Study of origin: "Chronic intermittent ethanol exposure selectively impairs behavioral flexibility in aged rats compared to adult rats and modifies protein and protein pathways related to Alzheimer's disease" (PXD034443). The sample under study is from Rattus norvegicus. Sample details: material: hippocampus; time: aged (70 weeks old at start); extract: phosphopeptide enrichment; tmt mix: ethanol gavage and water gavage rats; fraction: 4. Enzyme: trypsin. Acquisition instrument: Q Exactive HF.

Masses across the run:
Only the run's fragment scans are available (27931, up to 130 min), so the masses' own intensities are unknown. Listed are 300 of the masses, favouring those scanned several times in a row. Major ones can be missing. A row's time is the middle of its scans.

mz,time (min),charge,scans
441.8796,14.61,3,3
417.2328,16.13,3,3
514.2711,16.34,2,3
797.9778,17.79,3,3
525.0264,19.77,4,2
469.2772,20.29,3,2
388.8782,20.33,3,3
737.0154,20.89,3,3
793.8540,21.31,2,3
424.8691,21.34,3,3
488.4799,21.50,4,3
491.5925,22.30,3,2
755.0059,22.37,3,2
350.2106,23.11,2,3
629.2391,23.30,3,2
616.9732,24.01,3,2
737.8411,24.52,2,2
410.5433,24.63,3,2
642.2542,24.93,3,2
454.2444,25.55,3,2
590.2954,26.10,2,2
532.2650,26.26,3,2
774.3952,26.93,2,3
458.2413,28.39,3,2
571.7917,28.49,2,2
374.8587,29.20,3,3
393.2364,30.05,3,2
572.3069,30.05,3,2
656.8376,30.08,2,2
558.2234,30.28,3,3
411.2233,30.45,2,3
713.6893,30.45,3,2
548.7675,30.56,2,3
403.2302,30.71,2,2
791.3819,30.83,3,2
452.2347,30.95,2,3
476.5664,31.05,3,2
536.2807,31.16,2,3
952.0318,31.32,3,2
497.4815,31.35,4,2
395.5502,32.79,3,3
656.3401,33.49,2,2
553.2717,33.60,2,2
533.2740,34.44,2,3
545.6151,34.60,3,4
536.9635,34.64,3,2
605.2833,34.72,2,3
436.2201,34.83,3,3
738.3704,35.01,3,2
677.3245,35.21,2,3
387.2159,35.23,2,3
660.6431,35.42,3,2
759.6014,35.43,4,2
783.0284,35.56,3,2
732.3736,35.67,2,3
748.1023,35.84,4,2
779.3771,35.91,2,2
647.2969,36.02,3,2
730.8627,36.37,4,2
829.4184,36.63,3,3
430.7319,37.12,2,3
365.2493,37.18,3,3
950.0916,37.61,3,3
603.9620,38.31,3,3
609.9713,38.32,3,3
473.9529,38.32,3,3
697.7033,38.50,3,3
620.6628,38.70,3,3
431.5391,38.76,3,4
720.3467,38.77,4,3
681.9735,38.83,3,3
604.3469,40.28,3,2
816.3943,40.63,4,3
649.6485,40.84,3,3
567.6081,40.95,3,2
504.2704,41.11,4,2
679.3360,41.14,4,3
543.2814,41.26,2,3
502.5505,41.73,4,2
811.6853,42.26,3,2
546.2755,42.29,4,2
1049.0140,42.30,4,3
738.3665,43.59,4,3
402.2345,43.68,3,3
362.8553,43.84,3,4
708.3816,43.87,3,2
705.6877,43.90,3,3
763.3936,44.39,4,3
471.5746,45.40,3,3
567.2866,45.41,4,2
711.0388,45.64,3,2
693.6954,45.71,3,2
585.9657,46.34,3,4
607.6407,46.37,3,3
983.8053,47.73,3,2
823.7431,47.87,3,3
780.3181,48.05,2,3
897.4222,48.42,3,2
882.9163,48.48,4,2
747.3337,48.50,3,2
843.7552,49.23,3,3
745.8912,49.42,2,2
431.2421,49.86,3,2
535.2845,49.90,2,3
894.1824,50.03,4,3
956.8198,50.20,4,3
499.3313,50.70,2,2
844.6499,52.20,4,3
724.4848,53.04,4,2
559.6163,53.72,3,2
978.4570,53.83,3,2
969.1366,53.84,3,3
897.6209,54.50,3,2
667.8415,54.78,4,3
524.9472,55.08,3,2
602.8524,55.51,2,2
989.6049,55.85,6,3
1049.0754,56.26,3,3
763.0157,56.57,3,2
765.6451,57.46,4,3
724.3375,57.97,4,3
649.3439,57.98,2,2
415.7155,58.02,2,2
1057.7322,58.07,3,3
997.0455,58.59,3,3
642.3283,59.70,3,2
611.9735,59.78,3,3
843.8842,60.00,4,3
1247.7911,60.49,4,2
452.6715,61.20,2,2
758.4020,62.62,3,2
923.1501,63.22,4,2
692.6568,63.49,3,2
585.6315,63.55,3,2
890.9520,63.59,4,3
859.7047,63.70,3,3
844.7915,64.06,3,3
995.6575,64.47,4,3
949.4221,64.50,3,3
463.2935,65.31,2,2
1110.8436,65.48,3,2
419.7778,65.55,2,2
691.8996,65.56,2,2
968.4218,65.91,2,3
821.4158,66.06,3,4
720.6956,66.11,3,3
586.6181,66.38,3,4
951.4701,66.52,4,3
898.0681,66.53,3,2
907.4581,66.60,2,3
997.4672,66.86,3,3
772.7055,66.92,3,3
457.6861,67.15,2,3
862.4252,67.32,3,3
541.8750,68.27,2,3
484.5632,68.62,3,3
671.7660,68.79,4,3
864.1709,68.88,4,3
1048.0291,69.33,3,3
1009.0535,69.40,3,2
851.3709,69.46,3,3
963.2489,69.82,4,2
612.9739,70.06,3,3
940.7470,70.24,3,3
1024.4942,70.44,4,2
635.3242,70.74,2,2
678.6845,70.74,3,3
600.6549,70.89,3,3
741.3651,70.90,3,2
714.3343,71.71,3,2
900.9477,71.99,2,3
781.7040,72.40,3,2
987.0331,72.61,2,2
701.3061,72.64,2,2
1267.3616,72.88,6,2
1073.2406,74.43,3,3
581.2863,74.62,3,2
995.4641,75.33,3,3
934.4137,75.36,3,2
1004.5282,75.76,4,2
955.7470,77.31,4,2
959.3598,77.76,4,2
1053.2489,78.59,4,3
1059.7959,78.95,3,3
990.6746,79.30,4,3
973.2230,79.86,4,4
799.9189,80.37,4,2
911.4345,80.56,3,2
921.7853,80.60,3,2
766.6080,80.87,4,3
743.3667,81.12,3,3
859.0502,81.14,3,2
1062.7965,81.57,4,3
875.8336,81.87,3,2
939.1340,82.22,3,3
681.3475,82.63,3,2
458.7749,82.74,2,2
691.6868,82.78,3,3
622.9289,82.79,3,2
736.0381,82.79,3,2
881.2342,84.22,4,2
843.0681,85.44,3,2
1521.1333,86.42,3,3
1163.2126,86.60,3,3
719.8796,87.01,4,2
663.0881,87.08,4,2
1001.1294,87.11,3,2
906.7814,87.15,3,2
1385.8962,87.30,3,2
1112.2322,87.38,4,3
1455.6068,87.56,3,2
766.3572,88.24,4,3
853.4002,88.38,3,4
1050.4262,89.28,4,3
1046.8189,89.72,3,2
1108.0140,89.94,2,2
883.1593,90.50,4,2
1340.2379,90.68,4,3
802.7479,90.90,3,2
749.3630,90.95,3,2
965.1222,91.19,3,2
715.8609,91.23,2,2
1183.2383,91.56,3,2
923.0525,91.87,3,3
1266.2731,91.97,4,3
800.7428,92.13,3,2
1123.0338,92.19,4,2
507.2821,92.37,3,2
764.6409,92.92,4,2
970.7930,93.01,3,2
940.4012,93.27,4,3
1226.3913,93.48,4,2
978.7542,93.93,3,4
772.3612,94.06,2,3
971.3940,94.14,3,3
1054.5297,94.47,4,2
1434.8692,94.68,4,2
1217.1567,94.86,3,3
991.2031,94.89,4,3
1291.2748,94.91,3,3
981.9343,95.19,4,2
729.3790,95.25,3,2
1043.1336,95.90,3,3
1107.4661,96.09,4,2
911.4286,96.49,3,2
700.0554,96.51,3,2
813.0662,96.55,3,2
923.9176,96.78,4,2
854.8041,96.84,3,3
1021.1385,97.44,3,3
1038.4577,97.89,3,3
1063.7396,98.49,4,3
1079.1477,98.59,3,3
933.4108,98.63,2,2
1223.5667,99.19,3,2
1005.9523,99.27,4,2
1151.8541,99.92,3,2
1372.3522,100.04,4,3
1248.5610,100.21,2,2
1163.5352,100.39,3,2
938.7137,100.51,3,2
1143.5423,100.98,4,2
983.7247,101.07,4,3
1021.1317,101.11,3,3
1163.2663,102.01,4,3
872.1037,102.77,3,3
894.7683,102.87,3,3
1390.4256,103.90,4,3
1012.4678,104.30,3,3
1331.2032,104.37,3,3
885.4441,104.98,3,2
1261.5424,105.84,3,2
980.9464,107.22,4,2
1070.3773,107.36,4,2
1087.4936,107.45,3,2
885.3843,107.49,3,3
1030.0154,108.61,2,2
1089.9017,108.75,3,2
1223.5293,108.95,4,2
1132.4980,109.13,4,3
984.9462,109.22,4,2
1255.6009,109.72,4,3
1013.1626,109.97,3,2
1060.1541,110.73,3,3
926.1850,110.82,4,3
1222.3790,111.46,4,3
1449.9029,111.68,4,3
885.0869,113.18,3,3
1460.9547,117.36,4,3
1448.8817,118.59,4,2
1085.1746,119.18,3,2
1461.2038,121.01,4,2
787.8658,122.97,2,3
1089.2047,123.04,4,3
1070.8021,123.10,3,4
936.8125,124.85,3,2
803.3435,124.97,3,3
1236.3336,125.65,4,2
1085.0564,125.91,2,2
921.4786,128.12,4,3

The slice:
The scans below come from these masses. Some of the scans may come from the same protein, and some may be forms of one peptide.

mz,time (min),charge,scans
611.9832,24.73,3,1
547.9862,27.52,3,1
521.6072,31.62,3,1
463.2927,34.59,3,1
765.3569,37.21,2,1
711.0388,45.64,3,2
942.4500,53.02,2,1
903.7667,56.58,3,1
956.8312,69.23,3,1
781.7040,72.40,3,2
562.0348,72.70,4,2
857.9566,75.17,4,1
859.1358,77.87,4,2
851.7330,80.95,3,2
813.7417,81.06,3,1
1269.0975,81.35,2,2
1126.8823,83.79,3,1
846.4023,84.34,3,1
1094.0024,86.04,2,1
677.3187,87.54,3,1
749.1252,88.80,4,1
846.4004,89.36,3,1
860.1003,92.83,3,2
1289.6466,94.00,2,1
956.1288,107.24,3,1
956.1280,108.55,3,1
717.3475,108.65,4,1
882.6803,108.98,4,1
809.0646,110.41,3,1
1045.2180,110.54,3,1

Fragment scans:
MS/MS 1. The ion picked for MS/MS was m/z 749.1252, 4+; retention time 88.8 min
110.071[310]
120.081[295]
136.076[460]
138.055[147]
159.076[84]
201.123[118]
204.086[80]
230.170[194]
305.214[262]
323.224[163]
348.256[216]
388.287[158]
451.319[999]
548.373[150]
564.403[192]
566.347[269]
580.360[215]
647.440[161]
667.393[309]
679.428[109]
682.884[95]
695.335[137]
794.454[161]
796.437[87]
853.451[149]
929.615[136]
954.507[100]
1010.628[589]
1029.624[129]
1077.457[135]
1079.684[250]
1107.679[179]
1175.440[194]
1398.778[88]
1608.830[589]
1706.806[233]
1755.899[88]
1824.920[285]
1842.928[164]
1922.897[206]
Fragment annotation:
imm. F: 120.081
TG internal: 159.076
VT internal: 201.123
intact tag: 305.214
y1: 451.319
y2: 580.360
y3: 667.393
b7-H3PO4++: 682.884
y4: 796.437
y5: 853.451
y6: 954.507
b4-H3PO4: 1010.628
b5-H3PO4: 1107.679
b9-H3PO4: 1608.830
b9: 1706.806
b10-H3PO4: 1755.899
b11-H3PO4: 1842.928
b11-H2O: 1922.897
Peptide call: [+304.2071]-GFK[+304.2071]S[+79.9663]PPC[+57.0215]EDFSVTGESEK[+304.2071] - high

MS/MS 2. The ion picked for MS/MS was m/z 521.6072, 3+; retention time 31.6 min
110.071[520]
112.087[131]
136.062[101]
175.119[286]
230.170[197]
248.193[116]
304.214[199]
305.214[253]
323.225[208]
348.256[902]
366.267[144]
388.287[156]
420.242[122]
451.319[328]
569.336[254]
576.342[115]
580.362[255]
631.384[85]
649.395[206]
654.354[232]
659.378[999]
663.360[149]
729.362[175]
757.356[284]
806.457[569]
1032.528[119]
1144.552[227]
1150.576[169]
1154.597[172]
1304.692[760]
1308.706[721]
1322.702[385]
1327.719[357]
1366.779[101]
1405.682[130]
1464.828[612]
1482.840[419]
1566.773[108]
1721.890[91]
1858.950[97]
Fragment annotation:
imm. R-NH3: 112.087
intact tag: 305.214
b1: 420.242
y1: 451.319
b2: 576.342
y2: 580.362
b3-H3PO4: 659.378
a3: 729.362
b3: 757.356
y4: 806.457
Peptide call: [+304.2071]-DRT[+79.9663]PEEK[+304.2071] - high

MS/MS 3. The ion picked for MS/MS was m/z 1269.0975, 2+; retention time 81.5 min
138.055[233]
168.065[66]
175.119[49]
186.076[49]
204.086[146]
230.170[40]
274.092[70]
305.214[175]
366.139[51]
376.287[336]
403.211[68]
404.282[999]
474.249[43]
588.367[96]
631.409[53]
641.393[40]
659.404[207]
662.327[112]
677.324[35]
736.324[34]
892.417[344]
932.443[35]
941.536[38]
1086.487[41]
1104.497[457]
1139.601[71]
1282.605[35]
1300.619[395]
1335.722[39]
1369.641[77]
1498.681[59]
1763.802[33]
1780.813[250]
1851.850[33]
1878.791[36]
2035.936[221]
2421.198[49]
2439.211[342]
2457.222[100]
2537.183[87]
Fragment annotation:
y1: 175.119
intact tag: 305.214
a1: 376.287
y3: 403.211
b1: 404.282
y4: 474.249
b3: 588.367
a4: 631.409
b4-H2O: 641.393
b4: 659.404
y6: 662.327
y8: 892.417
b7: 941.536
y10-H2O: 1086.487
y10: 1104.497
b9-H3PO4: 1139.601
y12-H2O: 1282.605
y12: 1300.619
b11-H3PO4: 1335.722
y13-H3PO4: 1369.641
y14-H3PO4: 1498.681
y17-H3PO4: 1780.813
y18-H3PO4: 1851.850
y17: 1878.791
y20-H3PO4: 2035.936
precursor: 2537.183
Peptide call: [+304.2071]-VPSAPGQES[+79.9663]PVPDTESTAPMR - high

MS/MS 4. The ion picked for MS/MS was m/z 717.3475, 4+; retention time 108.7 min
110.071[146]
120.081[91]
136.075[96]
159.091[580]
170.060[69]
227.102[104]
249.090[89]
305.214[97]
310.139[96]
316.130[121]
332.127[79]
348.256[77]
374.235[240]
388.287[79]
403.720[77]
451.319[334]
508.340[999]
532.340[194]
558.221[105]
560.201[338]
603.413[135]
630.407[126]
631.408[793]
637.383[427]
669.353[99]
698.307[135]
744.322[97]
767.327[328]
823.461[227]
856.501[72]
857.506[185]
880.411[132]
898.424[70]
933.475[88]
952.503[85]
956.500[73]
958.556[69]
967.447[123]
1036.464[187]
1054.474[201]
Fragment annotation:
imm. W: 159.091
PE internal: 227.102
intact tag: 305.214
EW internal: 316.130
y4-NH3++: 403.720
y1: 451.319
y2: 508.340
PAM[+15.9949]ED internal: 560.201
y3: 637.383
b3: 698.307
b4-H2O: 767.327
y4: 823.461
b5-H2O: 880.411
b5: 898.424
y5: 952.503
b6-H2O: 967.447
b7-H2O: 1054.474
Peptide call: [+304.2071]-S[+79.9663]PESLSSPAM[+15.9949]EDLAVEWEGK[+304.2071] - fairly high

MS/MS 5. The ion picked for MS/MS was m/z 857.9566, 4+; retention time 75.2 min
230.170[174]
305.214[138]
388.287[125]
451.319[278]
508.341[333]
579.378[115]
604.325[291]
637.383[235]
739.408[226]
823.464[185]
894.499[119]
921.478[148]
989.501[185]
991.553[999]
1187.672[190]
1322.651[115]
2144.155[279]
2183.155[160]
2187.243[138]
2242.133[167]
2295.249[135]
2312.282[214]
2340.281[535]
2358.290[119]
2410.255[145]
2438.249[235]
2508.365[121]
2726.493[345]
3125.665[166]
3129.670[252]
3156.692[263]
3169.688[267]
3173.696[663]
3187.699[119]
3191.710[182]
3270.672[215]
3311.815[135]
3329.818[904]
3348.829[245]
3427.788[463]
Fragment annotation:
intact tag: 305.214
y1: 451.319
y2: 508.341
b3-H3PO4: 604.325
y3: 637.383
y4: 823.464
y5: 894.499
y6: 991.553
y8: 1187.672
b15-H3PO4: 2144.155
y15: 2187.243
b15: 2242.133
b17-H3PO4: 2340.281
a17: 2410.255
b17: 2438.249
b19-H3PO4: 2508.365
Peptide call: [+304.2071]-ETS[+79.9663]PTRGEPVGGQK[+304.2071]EPVPAWEGK[+304.2071] - medium; [+304.2071]-ET[+79.9663]SPTRGEPVGGQK[+304.2071]EPVPAWEGK[+304.2071] - very low
The peaks do not settle the modification site.

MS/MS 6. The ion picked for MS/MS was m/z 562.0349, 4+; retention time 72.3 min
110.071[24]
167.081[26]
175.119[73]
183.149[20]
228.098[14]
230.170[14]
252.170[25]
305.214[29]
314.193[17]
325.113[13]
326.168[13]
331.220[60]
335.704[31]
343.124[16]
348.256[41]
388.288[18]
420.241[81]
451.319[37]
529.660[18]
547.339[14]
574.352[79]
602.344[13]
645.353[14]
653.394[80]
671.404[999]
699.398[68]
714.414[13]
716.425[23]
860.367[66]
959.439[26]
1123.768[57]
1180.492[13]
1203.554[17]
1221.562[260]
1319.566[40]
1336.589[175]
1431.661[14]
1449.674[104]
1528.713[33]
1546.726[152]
Fragment annotation:
y1: 175.119
intact tag: 305.214
y2-NH3: 314.193
y2: 331.220
N[-17.0265]GST internal: 343.124
b1: 420.241
b3-H2O: 602.344
b4-H2O: 699.398
y7-NH3: 860.367
y8-NH3: 959.439
y11-H2O: 1203.554
y11: 1221.562
y13: 1431.661
y14: 1528.713
Peptide call: [+304.2071]-DLSPPLN[-17.0265]GSTVSC[+57.0215]SPDRR - very low

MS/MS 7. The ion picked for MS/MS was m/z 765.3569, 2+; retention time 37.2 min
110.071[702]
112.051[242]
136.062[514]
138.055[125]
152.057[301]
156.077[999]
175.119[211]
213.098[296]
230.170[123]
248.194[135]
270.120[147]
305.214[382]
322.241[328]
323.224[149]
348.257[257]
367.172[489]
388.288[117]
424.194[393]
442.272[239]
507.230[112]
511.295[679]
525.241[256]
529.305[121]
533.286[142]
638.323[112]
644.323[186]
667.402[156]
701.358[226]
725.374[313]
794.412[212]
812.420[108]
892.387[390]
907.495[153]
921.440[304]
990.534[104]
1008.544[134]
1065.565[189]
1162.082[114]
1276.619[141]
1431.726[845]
Fragment annotation:
imm. H: 110.071
y1: 156.077
y2: 213.098
y3: 270.120
intact tag: 305.214
y4: 367.172
y5: 424.194
b1: 442.272
y6-H2O: 507.230
b2-H3PO4: 511.295
y6: 525.241
b8-H3PO4++: 533.286
y7: 638.323
b5-H3PO4: 794.412
b5: 892.387
b6-H3PO4: 907.495
y10: 921.440
b7-H3PO4: 1008.544
b8-H3PO4: 1065.565
Peptide call: [+304.2071]-HS[+79.9663]PGEITGPGGH - high

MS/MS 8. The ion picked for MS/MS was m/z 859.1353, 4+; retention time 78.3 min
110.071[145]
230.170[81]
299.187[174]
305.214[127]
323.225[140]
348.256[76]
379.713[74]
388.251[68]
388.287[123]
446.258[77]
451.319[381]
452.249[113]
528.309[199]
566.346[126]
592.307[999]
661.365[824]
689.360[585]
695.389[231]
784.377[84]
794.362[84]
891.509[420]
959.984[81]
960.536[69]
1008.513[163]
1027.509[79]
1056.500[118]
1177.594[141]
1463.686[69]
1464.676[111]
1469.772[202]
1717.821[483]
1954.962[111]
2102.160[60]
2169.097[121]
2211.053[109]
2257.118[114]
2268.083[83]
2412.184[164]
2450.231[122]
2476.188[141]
Fragment annotation:
imm. H: 110.071
intact tag: 305.214
y5++: 446.258
y1: 451.319
b1: 452.249
y2: 566.346
b3-H3PO4: 592.307
b4-H3PO4: 689.360
y3: 695.389
y10++: 784.377
y5: 891.509
y6-H3PO4: 960.536
y10-H3PO4: 1469.772
y17-H3PO4: 2211.053
y18-H3PO4: 2268.083
Peptide call: [+304.2071]-M[+15.9949]AS[+79.9663]PPPSGPPSAAHT[+79.9663]PFHQS[+79.9663]PVEDK[+304.2071] - low; [+304.2071]-M[+15.9949]AS[+79.9663]PPPSGPPS[+79.9663]AAHTPFHQS[+79.9663]PVEDK[+304.2071] - very low
The peaks do not settle the modification site.

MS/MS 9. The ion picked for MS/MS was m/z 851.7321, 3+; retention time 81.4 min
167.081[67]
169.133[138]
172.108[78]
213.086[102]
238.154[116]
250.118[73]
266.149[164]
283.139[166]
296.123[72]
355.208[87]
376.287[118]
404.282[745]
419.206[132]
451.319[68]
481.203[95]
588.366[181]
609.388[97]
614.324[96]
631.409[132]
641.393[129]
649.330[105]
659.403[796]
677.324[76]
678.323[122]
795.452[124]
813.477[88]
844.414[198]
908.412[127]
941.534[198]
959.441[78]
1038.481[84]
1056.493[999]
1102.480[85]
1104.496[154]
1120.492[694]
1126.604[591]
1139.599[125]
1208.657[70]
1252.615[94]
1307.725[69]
Relative to scan 3, this peptide measures about 15.99 Da heavier. Recurring here: that scan's b1, b3, b4 and b7. Moved by the same mass: that scan's y3 to 419.206, y6 to 678.323, y8 to 908.412, y10 to 1120.492.
Fragment annotation:
PD internal: 213.086
PGQ internal: 283.139
y3-CH4SO: 355.208
a1: 376.287
b1: 404.282
y3: 419.206
b3: 588.366
y6-CH4SO: 614.324
a4: 631.409
b4-H2O: 641.393
b4: 659.403
y6: 678.323
b6: 813.477
y8-CH4SO: 844.414
y8: 908.412
b7: 941.534
y9-CH4SO: 959.441
y10-CH4SO: 1056.493
y10-H2O: 1102.480
y10: 1120.492
b9-H3PO4: 1139.599
y12-CH4SO: 1252.615
Peptide call: [+304.2071]-VPSAPGQES[+79.9663]PVPDTESTAPM[+15.9949]R - high

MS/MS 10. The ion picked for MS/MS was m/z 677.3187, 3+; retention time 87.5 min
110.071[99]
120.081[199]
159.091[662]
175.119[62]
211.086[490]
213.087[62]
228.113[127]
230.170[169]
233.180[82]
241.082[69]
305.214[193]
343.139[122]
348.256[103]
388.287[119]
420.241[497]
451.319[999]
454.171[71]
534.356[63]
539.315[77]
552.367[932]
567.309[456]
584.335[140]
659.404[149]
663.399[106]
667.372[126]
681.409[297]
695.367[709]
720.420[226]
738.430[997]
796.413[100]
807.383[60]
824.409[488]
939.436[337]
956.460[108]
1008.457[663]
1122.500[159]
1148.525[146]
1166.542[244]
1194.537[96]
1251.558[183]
Fragment annotation:
imm. F: 120.081
imm. W: 159.091
intact tag: 305.214
b1: 420.241
y1: 451.319
y2-H2O: 534.356
a2: 539.315
y2: 552.367
b2: 567.309
y3-H2O: 663.399
a3: 667.372
y3: 681.409
b3: 695.367
y4-H2O: 720.420
y4: 738.430
a4: 796.413
b4-NH3: 807.383
b4: 824.409
b5: 939.436
b6-H3PO4: 1008.457
b7-H3PO4: 1194.537
b8-H3PO4: 1251.558
Peptide call: [+304.2071]-DFQEDS[+79.9663]WGETK[+304.2071] - high

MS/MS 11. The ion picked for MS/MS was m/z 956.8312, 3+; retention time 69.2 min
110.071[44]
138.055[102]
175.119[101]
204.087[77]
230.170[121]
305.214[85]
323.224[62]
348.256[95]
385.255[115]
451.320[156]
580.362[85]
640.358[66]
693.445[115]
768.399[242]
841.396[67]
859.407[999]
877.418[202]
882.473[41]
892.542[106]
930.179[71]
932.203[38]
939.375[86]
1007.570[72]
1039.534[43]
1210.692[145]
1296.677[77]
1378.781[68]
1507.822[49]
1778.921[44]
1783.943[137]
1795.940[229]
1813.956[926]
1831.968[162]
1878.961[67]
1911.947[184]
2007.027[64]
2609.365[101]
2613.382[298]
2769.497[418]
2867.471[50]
Fragment annotation:
intact tag: 305.214
y1: 451.320
y2: 580.362
b7-H3PO4++: 640.358
y3: 693.445
b11-H3PO4++: 882.473
y6: 892.542
y7: 1007.570
b15-H3PO4++: 1039.534
b6: 1210.692
b8-H3PO4: 1378.781
b9-H3PO4: 1507.822
b12-H3PO4: 1878.961
b14-H3PO4: 2007.027
Peptide call: [+304.2071]-SAEK[+304.2071]ADS[+79.9663]VEQQDGAALEK[+304.2071] - high

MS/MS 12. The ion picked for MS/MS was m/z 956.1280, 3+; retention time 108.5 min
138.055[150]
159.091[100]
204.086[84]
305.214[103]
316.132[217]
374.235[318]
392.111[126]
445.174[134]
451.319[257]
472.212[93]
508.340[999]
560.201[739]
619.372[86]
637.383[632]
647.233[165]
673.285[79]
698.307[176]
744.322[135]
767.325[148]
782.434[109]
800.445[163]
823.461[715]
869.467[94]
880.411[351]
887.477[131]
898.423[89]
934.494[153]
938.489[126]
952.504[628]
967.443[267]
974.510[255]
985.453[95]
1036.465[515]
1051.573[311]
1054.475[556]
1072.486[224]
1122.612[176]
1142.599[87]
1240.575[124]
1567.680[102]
The same neutral mass as scan 4, at another charge and at about the same time. Shared peaks include scan 4's b3, b5, y1, y2, y3, y4 and y5.
Fragment annotation:
imm. W: 159.091
intact tag: 305.214
PAM[+15.9949] internal: 316.132
M[+15.9949]ED internal: 392.111
EWE internal: 445.174
y1: 451.319
b1: 472.212
y2: 508.340
PAM[+15.9949]ED internal: 560.201
y3-H2O: 619.372
y3: 637.383
PAM[+15.9949]EDL internal: 673.285
b3: 698.307
b4-H2O: 767.325
b5-H3PO4: 800.445
y4: 823.461
b5-H2O: 880.411
b6-H3PO4: 887.477
b5: 898.423
y5-H2O: 934.494
y5: 952.504
b6-H2O: 967.443
b7-H3PO4: 974.510
b6: 985.453
y6: 1051.573
b7-H2O: 1054.475
b7: 1072.486
y7: 1122.612
b9-H3PO4: 1142.599
b9: 1240.575
b12-CH4SO: 1567.680
Peptide call: [+304.2071]-S[+79.9663]PESLSSPAM[+15.9949]EDLAVEWEGK[+304.2071] - high

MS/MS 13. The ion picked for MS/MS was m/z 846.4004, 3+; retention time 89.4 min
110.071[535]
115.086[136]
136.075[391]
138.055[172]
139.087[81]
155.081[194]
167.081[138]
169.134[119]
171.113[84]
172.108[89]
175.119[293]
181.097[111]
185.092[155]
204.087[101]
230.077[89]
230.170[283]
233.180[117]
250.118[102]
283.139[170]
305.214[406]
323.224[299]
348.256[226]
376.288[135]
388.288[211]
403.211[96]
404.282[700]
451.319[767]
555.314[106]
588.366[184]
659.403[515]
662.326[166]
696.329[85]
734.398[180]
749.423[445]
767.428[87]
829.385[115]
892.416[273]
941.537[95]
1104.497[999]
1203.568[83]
Same neutral mass as scan 3, in a different charge state, but 8 min later. The peaks in common include that scan's b3, b4, b7, y1, y3, y6, y8 and y10.
Fragment annotation:
y1: 175.119
PGQ internal: 283.139
intact tag: 305.214
a1: 376.288
y3: 403.211
b1: 404.282
b3: 588.366
b4: 659.403
y6: 662.326
y8: 892.416
b7: 941.537
y10: 1104.497
y11: 1203.568
Peptide call: [+304.2071]-VPSAPGQES[+79.9663]PVPDTESTAPMR - high

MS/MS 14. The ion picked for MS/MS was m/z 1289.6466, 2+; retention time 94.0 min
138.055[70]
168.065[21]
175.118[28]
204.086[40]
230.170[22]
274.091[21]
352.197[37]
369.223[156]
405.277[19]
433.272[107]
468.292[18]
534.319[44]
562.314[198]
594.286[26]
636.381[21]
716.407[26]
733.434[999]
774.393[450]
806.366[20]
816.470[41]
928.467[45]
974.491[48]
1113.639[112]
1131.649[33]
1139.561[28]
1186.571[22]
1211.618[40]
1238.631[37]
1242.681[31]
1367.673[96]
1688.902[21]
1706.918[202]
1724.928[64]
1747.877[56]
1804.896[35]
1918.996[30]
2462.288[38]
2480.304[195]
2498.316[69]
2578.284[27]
Fragment annotation:
y1: 175.118
y3-NH3: 352.197
y3: 369.223
a1: 405.277
b1: 433.272
y4: 468.292
a2: 534.319
b2: 562.314
PGPNVE internal: 594.286
y6: 636.381
y7-NH3: 716.407
y7: 733.434
b4: 774.393
y8-H3PO4: 816.470
b6: 928.467
y11-H3PO4: 1113.639
b8: 1139.561
y11: 1211.618
b9: 1238.631
y12-H3PO4: 1242.681
b10: 1367.673
y17-H3PO4: 1706.918
b14-H3PO4: 1747.877
y17: 1804.896
y19-H3PO4: 1918.996
precursor: 2578.284
Peptide call: [+304.2071]-QEPDPGPNVEPSIT[+79.9663]PPAVPPR - fairly high

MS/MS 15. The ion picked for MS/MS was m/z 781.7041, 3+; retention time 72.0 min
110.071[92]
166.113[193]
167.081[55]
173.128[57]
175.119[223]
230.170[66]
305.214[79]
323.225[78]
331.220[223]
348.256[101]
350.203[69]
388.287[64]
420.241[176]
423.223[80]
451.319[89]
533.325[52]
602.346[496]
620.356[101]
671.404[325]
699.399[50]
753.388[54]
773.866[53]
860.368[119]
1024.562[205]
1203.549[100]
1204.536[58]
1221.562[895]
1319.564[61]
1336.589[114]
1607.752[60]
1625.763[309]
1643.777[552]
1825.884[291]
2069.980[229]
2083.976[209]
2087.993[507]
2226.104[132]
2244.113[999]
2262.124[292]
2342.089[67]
Fragment annotation:
y2++: 166.113
y1: 175.119
intact tag: 305.214
y2: 331.220
b1: 420.241
PPLN[+0.9840] internal: 423.223
b2: 533.325
b3-H3PO4: 602.346
b4-H3PO4: 699.399
y14++: 773.866
y7-NH3: 860.368
b7-H3PO4: 1024.562
y11-H2O: 1203.549
y11-NH3: 1204.536
y11: 1221.562
y12-NH3: 1319.564
y12: 1336.589
y15-H2O: 1625.763
y15: 1643.777
y17-H3PO4: 1825.884
Peptide call: [+304.2071]-DLS[+79.9663]PPLN[+0.9840]GSTVSC[+57.0215]SPDRR - fairly high

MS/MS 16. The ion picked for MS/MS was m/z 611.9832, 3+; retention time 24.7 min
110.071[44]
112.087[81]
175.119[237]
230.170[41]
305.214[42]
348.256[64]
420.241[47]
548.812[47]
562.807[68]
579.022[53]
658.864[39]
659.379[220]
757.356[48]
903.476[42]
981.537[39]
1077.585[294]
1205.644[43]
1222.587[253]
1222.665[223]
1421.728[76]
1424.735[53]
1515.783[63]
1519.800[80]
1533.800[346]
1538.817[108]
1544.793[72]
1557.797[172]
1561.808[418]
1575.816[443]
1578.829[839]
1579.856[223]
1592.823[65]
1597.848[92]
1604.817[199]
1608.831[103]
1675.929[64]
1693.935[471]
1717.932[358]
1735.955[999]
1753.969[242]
Compared with scan 2, the neutral mass is about 271.13 Da heavier. Recurring here: that scan's b1 and b3. Moved by the same mass: that scan's y4 to 1077.585 (y6 here).
Fragment annotation:
imm. R-NH3: 112.087
y1: 175.119
intact tag: 305.214
b1: 420.241
y8-H3PO4++: 658.864
b3-H3PO4: 659.379
b3: 757.356
y6: 1077.585
b7: 1544.793
Peptide call: [+304.2071]-DRT[+79.9663]PEEK[+304.2071]DR - fairly high

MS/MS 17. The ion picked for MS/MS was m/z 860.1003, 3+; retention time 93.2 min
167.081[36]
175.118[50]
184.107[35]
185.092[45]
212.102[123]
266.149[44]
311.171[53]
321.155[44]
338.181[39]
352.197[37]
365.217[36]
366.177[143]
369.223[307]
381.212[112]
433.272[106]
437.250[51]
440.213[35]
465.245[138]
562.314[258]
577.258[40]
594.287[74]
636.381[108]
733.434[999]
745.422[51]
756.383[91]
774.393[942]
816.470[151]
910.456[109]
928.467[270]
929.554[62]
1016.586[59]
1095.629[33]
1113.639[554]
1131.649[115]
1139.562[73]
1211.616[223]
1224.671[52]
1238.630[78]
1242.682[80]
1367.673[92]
Same neutral mass as scan 14, in a different charge state. Recurring here: that scan's b8, b9, b10, y1, y3, y6, y7 and y11.
Fragment annotation:
PS-H2O internal: 167.081
y1: 175.118
PN-CO internal: 184.107
PS internal: 185.092
PN internal: 212.102
PPA internal: 266.149
PNV internal: 311.171
y3-NH3: 352.197
PPAV internal: 365.217
PGPN internal: 366.177
y3: 369.223
b1: 433.272
PNVE internal: 440.213
PGPNV internal: 465.245
b2: 562.314
PGPNVE internal: 594.287
y6: 636.381
y7: 733.434
b4-H2O: 756.383
b4: 774.393
y8-H3PO4: 816.470
b6-H2O: 910.456
b6: 928.467
y9-H3PO4: 929.554
y10-H3PO4: 1016.586
y11-H3PO4: 1113.639
b8: 1139.562
y11: 1211.616
b9: 1238.630
y12-H3PO4: 1242.682
b10: 1367.673
Peptide call: [+304.2071]-QEPDPGPNVEPSIT[+79.9663]PPAVPPR - high

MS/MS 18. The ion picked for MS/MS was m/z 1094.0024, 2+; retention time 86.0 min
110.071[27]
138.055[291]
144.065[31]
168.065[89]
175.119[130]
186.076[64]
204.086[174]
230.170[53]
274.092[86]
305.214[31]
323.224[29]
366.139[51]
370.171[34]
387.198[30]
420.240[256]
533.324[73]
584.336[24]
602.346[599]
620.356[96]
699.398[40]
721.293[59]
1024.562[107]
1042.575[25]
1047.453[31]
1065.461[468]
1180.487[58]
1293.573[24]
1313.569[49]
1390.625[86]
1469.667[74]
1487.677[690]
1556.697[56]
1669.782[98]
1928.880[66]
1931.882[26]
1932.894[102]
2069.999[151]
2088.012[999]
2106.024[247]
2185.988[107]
Compared with scan 15, this peptide measures about 156.10 Da lighter. Shared peaks include that scan's b1, b2 and y1. Shifted by that mass: that scan's y11 to 1065.461 (y10 here), y12 to 1180.487 (y11 here), y15 to 1487.677 (y14 here).
Fragment annotation:
y1: 175.119
intact tag: 305.214
y3-NH3: 370.171
y3: 387.198
b1: 420.240
b2: 533.324
b3-H3PO4: 602.346
b4-H3PO4: 699.398
y6: 721.293
b7-H3PO4: 1024.562
y10-H2O: 1047.453
y10: 1065.461
y11: 1180.487
y12: 1293.573
y13: 1390.625
y14-H2O: 1469.667
y14: 1487.677
y15-H3PO4: 1556.697
y16-H3PO4: 1669.782
Peptide call: [+304.2071]-DLS[+79.9663]PPLN[+0.9840]GSTVSC[+57.0215]SPDR - fairly high

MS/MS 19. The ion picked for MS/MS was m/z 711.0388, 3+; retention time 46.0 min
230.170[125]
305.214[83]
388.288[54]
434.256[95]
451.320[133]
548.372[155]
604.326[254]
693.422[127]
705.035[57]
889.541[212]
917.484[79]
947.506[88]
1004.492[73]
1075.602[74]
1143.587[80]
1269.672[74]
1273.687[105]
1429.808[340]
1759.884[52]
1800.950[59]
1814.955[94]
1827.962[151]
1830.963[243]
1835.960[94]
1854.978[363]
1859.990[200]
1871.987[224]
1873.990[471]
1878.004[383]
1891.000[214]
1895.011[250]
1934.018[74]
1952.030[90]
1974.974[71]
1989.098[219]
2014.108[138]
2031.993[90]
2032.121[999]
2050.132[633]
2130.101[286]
Fragment annotation:
intact tag: 305.214
b1: 434.256
y1: 451.320
b3-H3PO4: 604.326
y4: 693.422
precursor-H2O+++: 705.035
y6: 889.541
y8: 1075.602
y11: 1429.808
Peptide call: [+304.2071]-ETS[+79.9663]PTRGEPVGGQK[+304.2071] - medium; [+304.2071]-ET[+79.9663]SPTRGEPVGGQK[+304.2071] - very low
The peaks do not settle the modification site.

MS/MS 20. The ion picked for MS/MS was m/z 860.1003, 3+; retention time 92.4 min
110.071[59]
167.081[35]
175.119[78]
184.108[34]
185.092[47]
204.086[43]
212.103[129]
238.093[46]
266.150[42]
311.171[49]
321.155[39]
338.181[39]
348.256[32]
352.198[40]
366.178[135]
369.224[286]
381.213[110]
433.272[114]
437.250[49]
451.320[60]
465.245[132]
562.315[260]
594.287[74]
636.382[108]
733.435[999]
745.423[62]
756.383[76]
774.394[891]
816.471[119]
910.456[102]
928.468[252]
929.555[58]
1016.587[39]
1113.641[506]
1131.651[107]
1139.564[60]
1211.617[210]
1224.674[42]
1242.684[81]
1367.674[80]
The same precursor as scan 17. Shared peaks include that scan's b6, b8, b10, y1, y3, y6, y7 and y11.
Fragment annotation:
PS-H2O internal: 167.081
y1: 175.119
PN-CO internal: 184.108
PS internal: 185.092
PN internal: 212.103
PPA internal: 266.150
PNV internal: 311.171
y3-NH3: 352.198
PGPN internal: 366.178
y3: 369.224
b1: 433.272
PGPNV internal: 465.245
b2: 562.315
PGPNVE internal: 594.287
y6: 636.382
y7: 733.435
b4-H2O: 756.383
b4: 774.394
y8-H3PO4: 816.471
b6-H2O: 910.456
b6: 928.468
y9-H3PO4: 929.555
y10-H3PO4: 1016.587
y11-H3PO4: 1113.641
b8: 1139.564
y11: 1211.617
y12-H3PO4: 1242.684
b10: 1367.674
Peptide call: [+304.2071]-QEPDPGPNVEPSIT[+79.9663]PPAVPPR - high

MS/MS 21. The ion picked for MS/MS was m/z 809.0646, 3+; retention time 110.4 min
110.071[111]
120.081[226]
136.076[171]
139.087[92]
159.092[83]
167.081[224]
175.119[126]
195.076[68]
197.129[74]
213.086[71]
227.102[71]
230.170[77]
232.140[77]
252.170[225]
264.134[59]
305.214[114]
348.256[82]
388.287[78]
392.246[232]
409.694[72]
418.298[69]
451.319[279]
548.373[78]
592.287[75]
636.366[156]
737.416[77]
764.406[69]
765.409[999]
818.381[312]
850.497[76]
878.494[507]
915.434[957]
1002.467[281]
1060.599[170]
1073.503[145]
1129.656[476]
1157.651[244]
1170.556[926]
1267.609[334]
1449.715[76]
Fragment annotation:
imm. F: 120.081
y1: 175.119
PE internal: 227.102
intact tag: 305.214
b1: 392.246
y7++: 409.694
y5: 592.287
b3: 636.366
a4: 737.416
b4: 765.409
y7: 818.381
a5: 850.497
b5: 878.494
y8: 915.434
y9: 1002.467
b7-H3PO4: 1060.599
y10: 1073.503
b8-H3PO4: 1157.651
y11: 1170.556
y12: 1267.609
y14-H3PO4: 1449.715
Peptide call: [+304.2071]-SPFEIIS[+79.9663]PPASPPEMTGQR - high

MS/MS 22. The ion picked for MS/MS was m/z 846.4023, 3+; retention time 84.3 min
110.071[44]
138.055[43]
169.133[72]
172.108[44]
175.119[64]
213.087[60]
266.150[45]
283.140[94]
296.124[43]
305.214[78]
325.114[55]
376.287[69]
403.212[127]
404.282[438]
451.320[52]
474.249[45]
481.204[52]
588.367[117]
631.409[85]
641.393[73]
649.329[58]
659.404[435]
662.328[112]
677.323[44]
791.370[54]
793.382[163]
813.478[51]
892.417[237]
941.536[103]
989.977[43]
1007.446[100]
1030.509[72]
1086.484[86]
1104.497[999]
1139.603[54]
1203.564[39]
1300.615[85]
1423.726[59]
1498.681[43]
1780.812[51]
Same neutral mass as scan 3, at another charge, but 3 min later. Shared peaks include scan 3's b7, y1, y3, y4, y6, y8, y10 and y12.
Fragment annotation:
y1: 175.119
PD internal: 213.087
PGQ internal: 283.140
intact tag: 305.214
a1: 376.287
y3: 403.212
b1: 404.282
y4: 474.249
b3: 588.367
a4: 631.409
b4-H2O: 641.393
b4: 659.404
y6: 662.328
y7: 791.370
b6: 813.478
y8: 892.417
b7: 941.536
y9: 1007.446
y10-H2O: 1086.484
y10: 1104.497
b9-H3PO4: 1139.603
y11: 1203.564
y12: 1300.615
y14-H3PO4: 1498.681
y17-H3PO4: 1780.812
Peptide call: [+304.2071]-VPSAPGQES[+79.9663]PVPDTESTAPMR - high

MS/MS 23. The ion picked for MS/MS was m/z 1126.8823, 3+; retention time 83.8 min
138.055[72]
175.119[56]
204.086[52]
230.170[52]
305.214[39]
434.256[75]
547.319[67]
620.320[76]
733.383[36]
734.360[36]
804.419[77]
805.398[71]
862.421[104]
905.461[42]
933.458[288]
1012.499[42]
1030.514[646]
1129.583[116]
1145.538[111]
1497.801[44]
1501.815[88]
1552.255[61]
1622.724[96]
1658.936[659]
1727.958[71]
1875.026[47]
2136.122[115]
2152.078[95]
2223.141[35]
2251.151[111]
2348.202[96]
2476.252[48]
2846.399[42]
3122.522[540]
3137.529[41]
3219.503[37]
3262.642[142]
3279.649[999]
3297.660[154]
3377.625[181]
Fragment annotation:
y1: 175.119
intact tag: 305.214
b1: 434.256
y5: 547.319
b3: 620.320
y7: 733.383
b5: 734.360
y8: 804.419
b6: 805.398
b7: 862.421
a8: 905.461
b8: 933.458
b9-H2O: 1012.499
b9: 1030.514
y11: 1129.583
b10: 1145.538
b15-H3PO4: 1622.724
y13: 1658.936
y14-H3PO4: 1727.958
y15-H3PO4: 1875.026
y18-H3PO4: 2136.122
b17-H3PO4: 2152.078
b18-H3PO4: 2251.151
b19-H3PO4: 2348.202
y22-H3PO4: 2476.252
Peptide call: [+304.2071]-EGEGGAGAPDSSSFS[+79.9663]PK[+304.2071]VPEAGESLATR - fairly high

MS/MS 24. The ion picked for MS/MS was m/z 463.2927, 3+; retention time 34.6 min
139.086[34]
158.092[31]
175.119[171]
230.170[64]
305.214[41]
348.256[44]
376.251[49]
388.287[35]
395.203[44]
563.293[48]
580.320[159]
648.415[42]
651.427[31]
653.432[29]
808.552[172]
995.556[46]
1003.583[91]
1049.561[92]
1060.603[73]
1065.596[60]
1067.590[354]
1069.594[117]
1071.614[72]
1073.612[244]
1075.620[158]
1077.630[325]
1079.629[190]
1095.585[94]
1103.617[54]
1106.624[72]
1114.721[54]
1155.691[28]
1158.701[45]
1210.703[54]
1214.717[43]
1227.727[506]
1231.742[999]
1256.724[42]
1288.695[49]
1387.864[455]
Fragment annotation:
y1-NH3: 158.092
y1: 175.119
intact tag: 305.214
a1: 348.256
b1: 376.251
y4-NH3: 395.203
y6-NH3: 563.293
y6: 580.320
b2: 808.552
precursor: 1387.864
Peptide call: [+304.2071]-AK[+304.2071]PAS[-18.0106]PAR - low

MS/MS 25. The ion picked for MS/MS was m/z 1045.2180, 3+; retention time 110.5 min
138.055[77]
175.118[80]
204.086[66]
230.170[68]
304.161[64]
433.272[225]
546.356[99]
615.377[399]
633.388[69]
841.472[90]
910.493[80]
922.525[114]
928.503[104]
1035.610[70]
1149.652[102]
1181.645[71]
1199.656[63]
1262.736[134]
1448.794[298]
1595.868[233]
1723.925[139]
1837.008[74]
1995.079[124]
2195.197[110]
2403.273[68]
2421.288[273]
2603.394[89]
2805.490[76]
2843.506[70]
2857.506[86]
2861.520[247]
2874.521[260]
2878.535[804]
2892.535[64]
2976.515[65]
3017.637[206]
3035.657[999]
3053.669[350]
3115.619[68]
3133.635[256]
Fragment annotation:
y1: 175.118
y2: 304.161
b1: 433.272
b2: 546.356
b3-H3PO4: 615.377
b5-H3PO4: 841.472
y13-NH3++: 910.493
y5: 922.525
b6-H3PO4: 928.503
y6: 1035.610
y7: 1149.652
b9-H3PO4: 1199.656
y8: 1262.736
y10: 1448.794
y11: 1595.868
y12: 1723.925
y13: 1837.008
y15: 1995.079
y17: 2195.197
y19-H2O: 2403.273
y19: 2421.288
y21-H3PO4: 2603.394
precursor: 3133.635
Peptide call: [+304.2071]-QLS[+79.9663]PESLGTLQFGELNLGK[+304.2071]EER - fairly high; [+304.2071]-QLSPES[+79.9663]LGTLQFGELNLGK[+304.2071]EER - very low
The peaks do not settle the modification site.

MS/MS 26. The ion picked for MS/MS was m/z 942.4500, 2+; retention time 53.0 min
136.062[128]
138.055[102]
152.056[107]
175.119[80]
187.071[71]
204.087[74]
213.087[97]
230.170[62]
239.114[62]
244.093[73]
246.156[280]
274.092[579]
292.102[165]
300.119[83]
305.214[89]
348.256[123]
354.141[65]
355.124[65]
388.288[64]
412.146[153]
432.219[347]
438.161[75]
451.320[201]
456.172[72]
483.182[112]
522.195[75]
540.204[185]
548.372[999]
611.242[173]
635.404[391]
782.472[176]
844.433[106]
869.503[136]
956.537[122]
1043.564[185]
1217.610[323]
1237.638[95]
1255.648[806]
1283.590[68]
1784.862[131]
Fragment annotation:
b2: 187.071
PD internal: 213.087
GEG internal: 244.093
PDS internal: 300.119
intact tag: 305.214
b4-H2O: 355.124
b5-H2O: 412.146
y1: 451.320
b6-H2O: 483.182
b7-H2O: 540.204
y2: 548.372
b8-H2O: 611.242
y3: 635.404
y4: 782.472
y5: 869.503
y6: 956.537
y7: 1043.564
y9-H2O: 1237.638
y9: 1255.648
Peptide call: EGEGGAGAPDSSSFSPK[+304.2071] - high

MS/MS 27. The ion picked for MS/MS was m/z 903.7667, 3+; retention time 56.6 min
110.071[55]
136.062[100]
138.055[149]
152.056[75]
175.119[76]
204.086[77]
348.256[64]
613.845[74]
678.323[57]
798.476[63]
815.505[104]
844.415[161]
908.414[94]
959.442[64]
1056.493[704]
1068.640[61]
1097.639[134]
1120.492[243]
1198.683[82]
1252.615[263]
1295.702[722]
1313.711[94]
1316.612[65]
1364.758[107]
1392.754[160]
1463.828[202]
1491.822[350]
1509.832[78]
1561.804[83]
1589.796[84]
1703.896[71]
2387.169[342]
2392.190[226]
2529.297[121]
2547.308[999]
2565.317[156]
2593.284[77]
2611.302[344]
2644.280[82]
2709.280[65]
Compared with scan 9, this peptide measures about 156.10 Da heavier. Shared peaks include that scan's y6, y8 and y10. Shifted by that mass: scan 9's b4 to 815.505 (b5 here), b7 to 1097.639 (b8 here).
Fragment annotation:
y1: 175.119
b9++: 613.845
y6: 678.323
b5-NH3: 798.476
b5: 815.505
y8-CH4SO: 844.415
y8: 908.414
y9-CH4SO: 959.442
y10-CH4SO: 1056.493
b8: 1097.639
y10: 1120.492
y12-CH4SO: 1252.615
b10-H3PO4: 1295.702
y12: 1316.612
b11-H3PO4: 1392.754
b12-H3PO4: 1491.822
a12: 1561.804
b12: 1589.796
b14-H3PO4: 1703.896
precursor: 2709.280
Peptide call: [+304.2071]-RVPSAPGQES[+79.9663]PVPDTESTAPM[+15.9949]R - fairly high

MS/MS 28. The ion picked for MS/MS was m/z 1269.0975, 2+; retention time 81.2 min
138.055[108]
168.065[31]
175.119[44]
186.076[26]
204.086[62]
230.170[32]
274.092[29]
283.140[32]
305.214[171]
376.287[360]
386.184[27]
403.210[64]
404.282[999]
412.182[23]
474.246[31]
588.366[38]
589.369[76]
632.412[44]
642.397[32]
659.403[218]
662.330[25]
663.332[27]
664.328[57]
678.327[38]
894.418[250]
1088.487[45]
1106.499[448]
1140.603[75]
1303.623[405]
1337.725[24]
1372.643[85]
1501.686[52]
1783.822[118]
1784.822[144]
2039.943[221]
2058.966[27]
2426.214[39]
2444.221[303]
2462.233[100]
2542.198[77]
The same precursor as scan 3 and at about the same time. Shared peaks include scan 3's b1, b3, b4, y1, y3, y4 and y6.
Fragment annotation:
y1: 175.119
PGQ internal: 283.140
intact tag: 305.214
a1: 376.287
y3-NH3: 386.184
y3: 403.210
b1: 404.282
PGQE internal: 412.182
y4: 474.246
b3: 588.366
b4: 659.403
y6: 662.330
Peptide call: [+304.2071]-VPSAPGQES[+79.9663]PVPDTESTAPMR - medium; [+304.2071]-VPSAPGQESPVPDT[+79.9663]ESTAPMR - very low
The peaks do not settle the modification site.

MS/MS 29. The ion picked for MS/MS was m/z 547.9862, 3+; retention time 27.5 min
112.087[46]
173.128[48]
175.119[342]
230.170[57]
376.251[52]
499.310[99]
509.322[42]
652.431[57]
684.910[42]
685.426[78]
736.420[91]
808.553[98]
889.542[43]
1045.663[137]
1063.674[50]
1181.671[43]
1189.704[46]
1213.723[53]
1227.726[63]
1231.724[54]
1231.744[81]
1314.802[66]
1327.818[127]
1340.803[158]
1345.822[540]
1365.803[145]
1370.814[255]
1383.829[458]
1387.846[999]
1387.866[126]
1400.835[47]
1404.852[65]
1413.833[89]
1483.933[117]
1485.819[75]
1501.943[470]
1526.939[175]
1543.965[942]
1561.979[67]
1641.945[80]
Fragment annotation:
imm. R-NH3: 112.087
y1: 175.119
b1: 376.251
y4: 499.310
b8-H3PO4++: 685.426
y7-H3PO4: 736.420
b2: 808.553
b5-H3PO4: 1045.663
precursor: 1641.945
Peptide call: [+304.2071]-AK[+304.2071]PAS[+79.9663]PARR - fairly high

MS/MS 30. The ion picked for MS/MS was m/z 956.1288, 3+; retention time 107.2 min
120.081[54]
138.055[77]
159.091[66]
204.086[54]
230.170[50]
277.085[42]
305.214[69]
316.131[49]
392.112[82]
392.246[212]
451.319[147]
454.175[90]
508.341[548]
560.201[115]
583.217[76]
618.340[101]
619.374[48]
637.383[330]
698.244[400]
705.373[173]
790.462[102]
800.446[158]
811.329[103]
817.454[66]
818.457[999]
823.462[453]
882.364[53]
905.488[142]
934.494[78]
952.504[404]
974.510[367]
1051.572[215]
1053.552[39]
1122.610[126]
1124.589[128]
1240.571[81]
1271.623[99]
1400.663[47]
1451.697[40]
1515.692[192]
The same precursor as scan 12. A modification may sit on another residue here, which would move the fragments between the two sites. The peaks in common include that scan's b9, y1, y2, y3, y4, y5, y6 and y7.
Fragment annotation:
imm. W: 159.091
M[+15.9949]E internal: 277.085
intact tag: 305.214
EW internal: 316.131
M[+15.9949]ED internal: 392.112
b1: 392.246
y1: 451.319
y2: 508.341
PAM[+15.9949]ED internal: 560.201
b3: 618.340
y3-H2O: 619.374
y3: 637.383
b4: 705.373
a5: 790.462
b5-H2O: 800.446
b5: 818.457
y4: 823.462
b6: 905.488
y5-H2O: 934.494
y5: 952.504
b7-H3PO4: 974.510
y6: 1051.572
y7: 1122.610
b9: 1240.571
Peptide call: [+304.2071]-SPESLSS[+79.9663]PAM[+15.9949]EDLAVEWEGK[+304.2071] - high

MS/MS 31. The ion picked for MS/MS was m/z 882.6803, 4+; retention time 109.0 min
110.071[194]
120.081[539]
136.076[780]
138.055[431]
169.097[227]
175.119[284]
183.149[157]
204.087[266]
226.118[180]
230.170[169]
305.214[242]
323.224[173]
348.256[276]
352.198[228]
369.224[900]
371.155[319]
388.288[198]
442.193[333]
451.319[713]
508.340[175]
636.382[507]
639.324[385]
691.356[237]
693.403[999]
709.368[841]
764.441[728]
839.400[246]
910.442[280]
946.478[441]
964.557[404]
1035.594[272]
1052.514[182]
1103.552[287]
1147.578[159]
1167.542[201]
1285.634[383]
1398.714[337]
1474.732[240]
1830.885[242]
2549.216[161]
Fragment annotation:
imm. F: 120.081
imm. Y: 136.076
PA internal: 169.097
y1: 175.119
PQ internal: 226.118
intact tag: 305.214
y3-NH3: 352.198
y3: 369.224
y6: 636.382
b4-H2O: 691.356
y7: 693.403
b4: 709.368
y8: 764.441
b7-H3PO4: 946.478
y10: 964.557
y11: 1035.594
b10-H3PO4: 1285.634
b11-H3PO4: 1398.714
Peptide call: [+304.2071]-ETSSPAS[+79.9663]PQNLQSDTPAFSYASLAGPAVPPR - fairly high

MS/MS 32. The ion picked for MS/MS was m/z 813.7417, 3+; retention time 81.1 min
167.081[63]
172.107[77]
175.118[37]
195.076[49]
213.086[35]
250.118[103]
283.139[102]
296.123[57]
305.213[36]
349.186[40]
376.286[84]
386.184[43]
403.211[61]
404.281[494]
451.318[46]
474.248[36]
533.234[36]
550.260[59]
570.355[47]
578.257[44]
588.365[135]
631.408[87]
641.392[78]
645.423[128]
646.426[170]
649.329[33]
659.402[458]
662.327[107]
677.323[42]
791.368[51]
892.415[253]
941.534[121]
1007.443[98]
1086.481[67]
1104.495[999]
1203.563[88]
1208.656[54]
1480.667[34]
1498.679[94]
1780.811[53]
Compared with scan 13, this peptide measures about 97.98 Da lighter. Shared peaks include that scan's b4, b7, y1, y3, y6, y8, y10 and y11.
Fragment annotation:
S[-18.0106]P internal: 167.081
y1: 175.118
PD internal: 213.086
PGQ internal: 283.139
ES[-18.0106]P internal: 296.123
intact tag: 305.213
a1: 376.286
y3-NH3: 386.184
y3: 403.211
b1: 404.281
y4: 474.248
b3-H2O: 570.355
PGQES[-18.0106]P internal: 578.257
b3: 588.365
a4: 631.408
b4-H2O: 641.392
b4: 659.402
y6: 662.327
y7: 791.368
y8: 892.415
b7: 941.534
y9: 1007.443
y10-H2O: 1086.481
y10: 1104.495
y11: 1203.563
y14-H2O: 1480.667
y14: 1498.679
y17: 1780.811
Peptide call: [+304.2071]-VPSAPGQES[-18.0106]PVPDTESTAPMR - medium; [+304.2071]-VPSAPGQE[-18.0106]SPVPDTESTAPMR - very low
The peaks do not settle the modification site.

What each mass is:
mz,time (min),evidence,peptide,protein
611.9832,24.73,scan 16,[+304.2071]-DRT[+79.9663]PEEK[+304.2071]DR,Map1a
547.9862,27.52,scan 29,[+304.2071]-AK[+304.2071]PAS[+79.9663]PARR,Map1a
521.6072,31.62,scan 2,[+304.2071]-DRT[+79.9663]PEEK[+304.2071],Map1a
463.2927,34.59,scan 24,[+304.2071]-AK[+304.2071]PAS[-18.0106]PAR (only a guess),"Map1a, if the peptide is right"
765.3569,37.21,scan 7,[+304.2071]-HS[+79.9663]PGEITGPGGH,Map1a
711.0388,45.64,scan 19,[+304.2071]-ETS[+79.9663]PTRGEPVGGQK[+304.2071] (site uncertain),Map1a
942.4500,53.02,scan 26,EGEGGAGAPDSSSFSPK[+304.2071],Map1a
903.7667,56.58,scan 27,[+304.2071]-RVPSAPGQES[+79.9663]PVPDTESTAPM[+15.9949]R,Map1a
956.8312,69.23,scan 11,[+304.2071]-SAEK[+304.2071]ADS[+79.9663]VEQQDGAALEK[+304.2071],Map1a
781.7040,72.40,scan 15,[+304.2071]-DLS[+79.9663]PPLN[+0.9840]GSTVSC[+57.0215]SPDRR,Map1a
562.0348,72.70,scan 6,[+304.2071]-DLSPPLN[-17.0265]GSTVSC[+57.0215]SPDRR (only a guess),"Map1a, if the peptide is right"
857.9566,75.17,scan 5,[+304.2071]-ETS[+79.9663]PTRGEPVGGQK[+304.2071]EPVPAWEGK[+304.2071] (site uncertain),Map1a
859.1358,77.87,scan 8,[+304.2071]-M[+15.9949]AS[+79.9663]PPPSGPPSAAHT[+79.9663]PFHQS[+79.9663]PVEDK[+304.2071] (site uncertain),Map1a
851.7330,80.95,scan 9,[+304.2071]-VPSAPGQES[+79.9663]PVPDTESTAPM[+15.9949]R,Map1a
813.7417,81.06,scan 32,[+304.2071]-VPSAPGQES[-18.0106]PVPDTESTAPMR (site uncertain),Map1a
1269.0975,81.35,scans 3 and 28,[+304.2071]-VPSAPGQES[+79.9663]PVPDTESTAPMR,Map1a
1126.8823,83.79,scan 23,[+304.2071]-EGEGGAGAPDSSSFS[+79.9663]PK[+304.2071]VPEAGESLATR,Map1a
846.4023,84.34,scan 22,[+304.2071]-VPSAPGQES[+79.9663]PVPDTESTAPMR,Map1a
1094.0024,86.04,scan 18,[+304.2071]-DLS[+79.9663]PPLN[+0.9840]GSTVSC[+57.0215]SPDR,Map1a
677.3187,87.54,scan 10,[+304.2071]-DFQEDS[+79.9663]WGETK[+304.2071],Map1a
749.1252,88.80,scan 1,[+304.2071]-GFK[+304.2071]S[+79.9663]PPC[+57.0215]EDFSVTGESEK[+304.2071],Map1a
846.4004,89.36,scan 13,[+304.2071]-VPSAPGQES[+79.9663]PVPDTESTAPMR,Map1a
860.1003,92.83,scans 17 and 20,[+304.2071]-QEPDPGPNVEPSIT[+79.9663]PPAVPPR,Map1a
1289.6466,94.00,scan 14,[+304.2071]-QEPDPGPNVEPSIT[+79.9663]PPAVPPR,Map1a
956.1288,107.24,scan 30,[+304.2071]-SPESLSS[+79.9663]PAM[+15.9949]EDLAVEWEGK[+304.2071],Map1a
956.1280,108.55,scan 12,[+304.2071]-S[+79.9663]PESLSSPAM[+15.9949]EDLAVEWEGK[+304.2071],Map1a
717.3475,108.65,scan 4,[+304.2071]-S[+79.9663]PESLSSPAM[+15.9949]EDLAVEWEGK[+304.2071],Map1a
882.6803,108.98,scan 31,[+304.2071]-ETSSPAS[+79.9663]PQNLQSDTPAFSYASLAGPAVPPR,Map1a
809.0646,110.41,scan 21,[+304.2071]-SPFEIIS[+79.9663]PPASPPEMTGQR,Map1a
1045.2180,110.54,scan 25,[+304.2071]-QLS[+79.9663]PESLGTLQFGELNLGK[+304.2071]EER (site uncertain),Map1a

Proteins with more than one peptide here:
- Scans 1, 2, 3, 4, 5, 7, 8, 9, 10, 11, 12, 13, 14, 15, 16, 17, 18, 19, 20, 21, 22, 23, 25, 26, 27, 28, 29, 30, 31 and 32: 21 peptides of Microtubule-associated protein 1A (Map1a, P34926). These scans cover residues 904-921, 988-1012, 1017-1027, 1204-1225, 1279-1290, 1301-1320, 1458-1466, 1568-1585, 1620-1642, 1757-1796, 1883-1910, 1982-2033, 2041-2058 and 2584-2592 of its 2774 residues. Scans 6 and 24 may belong here too.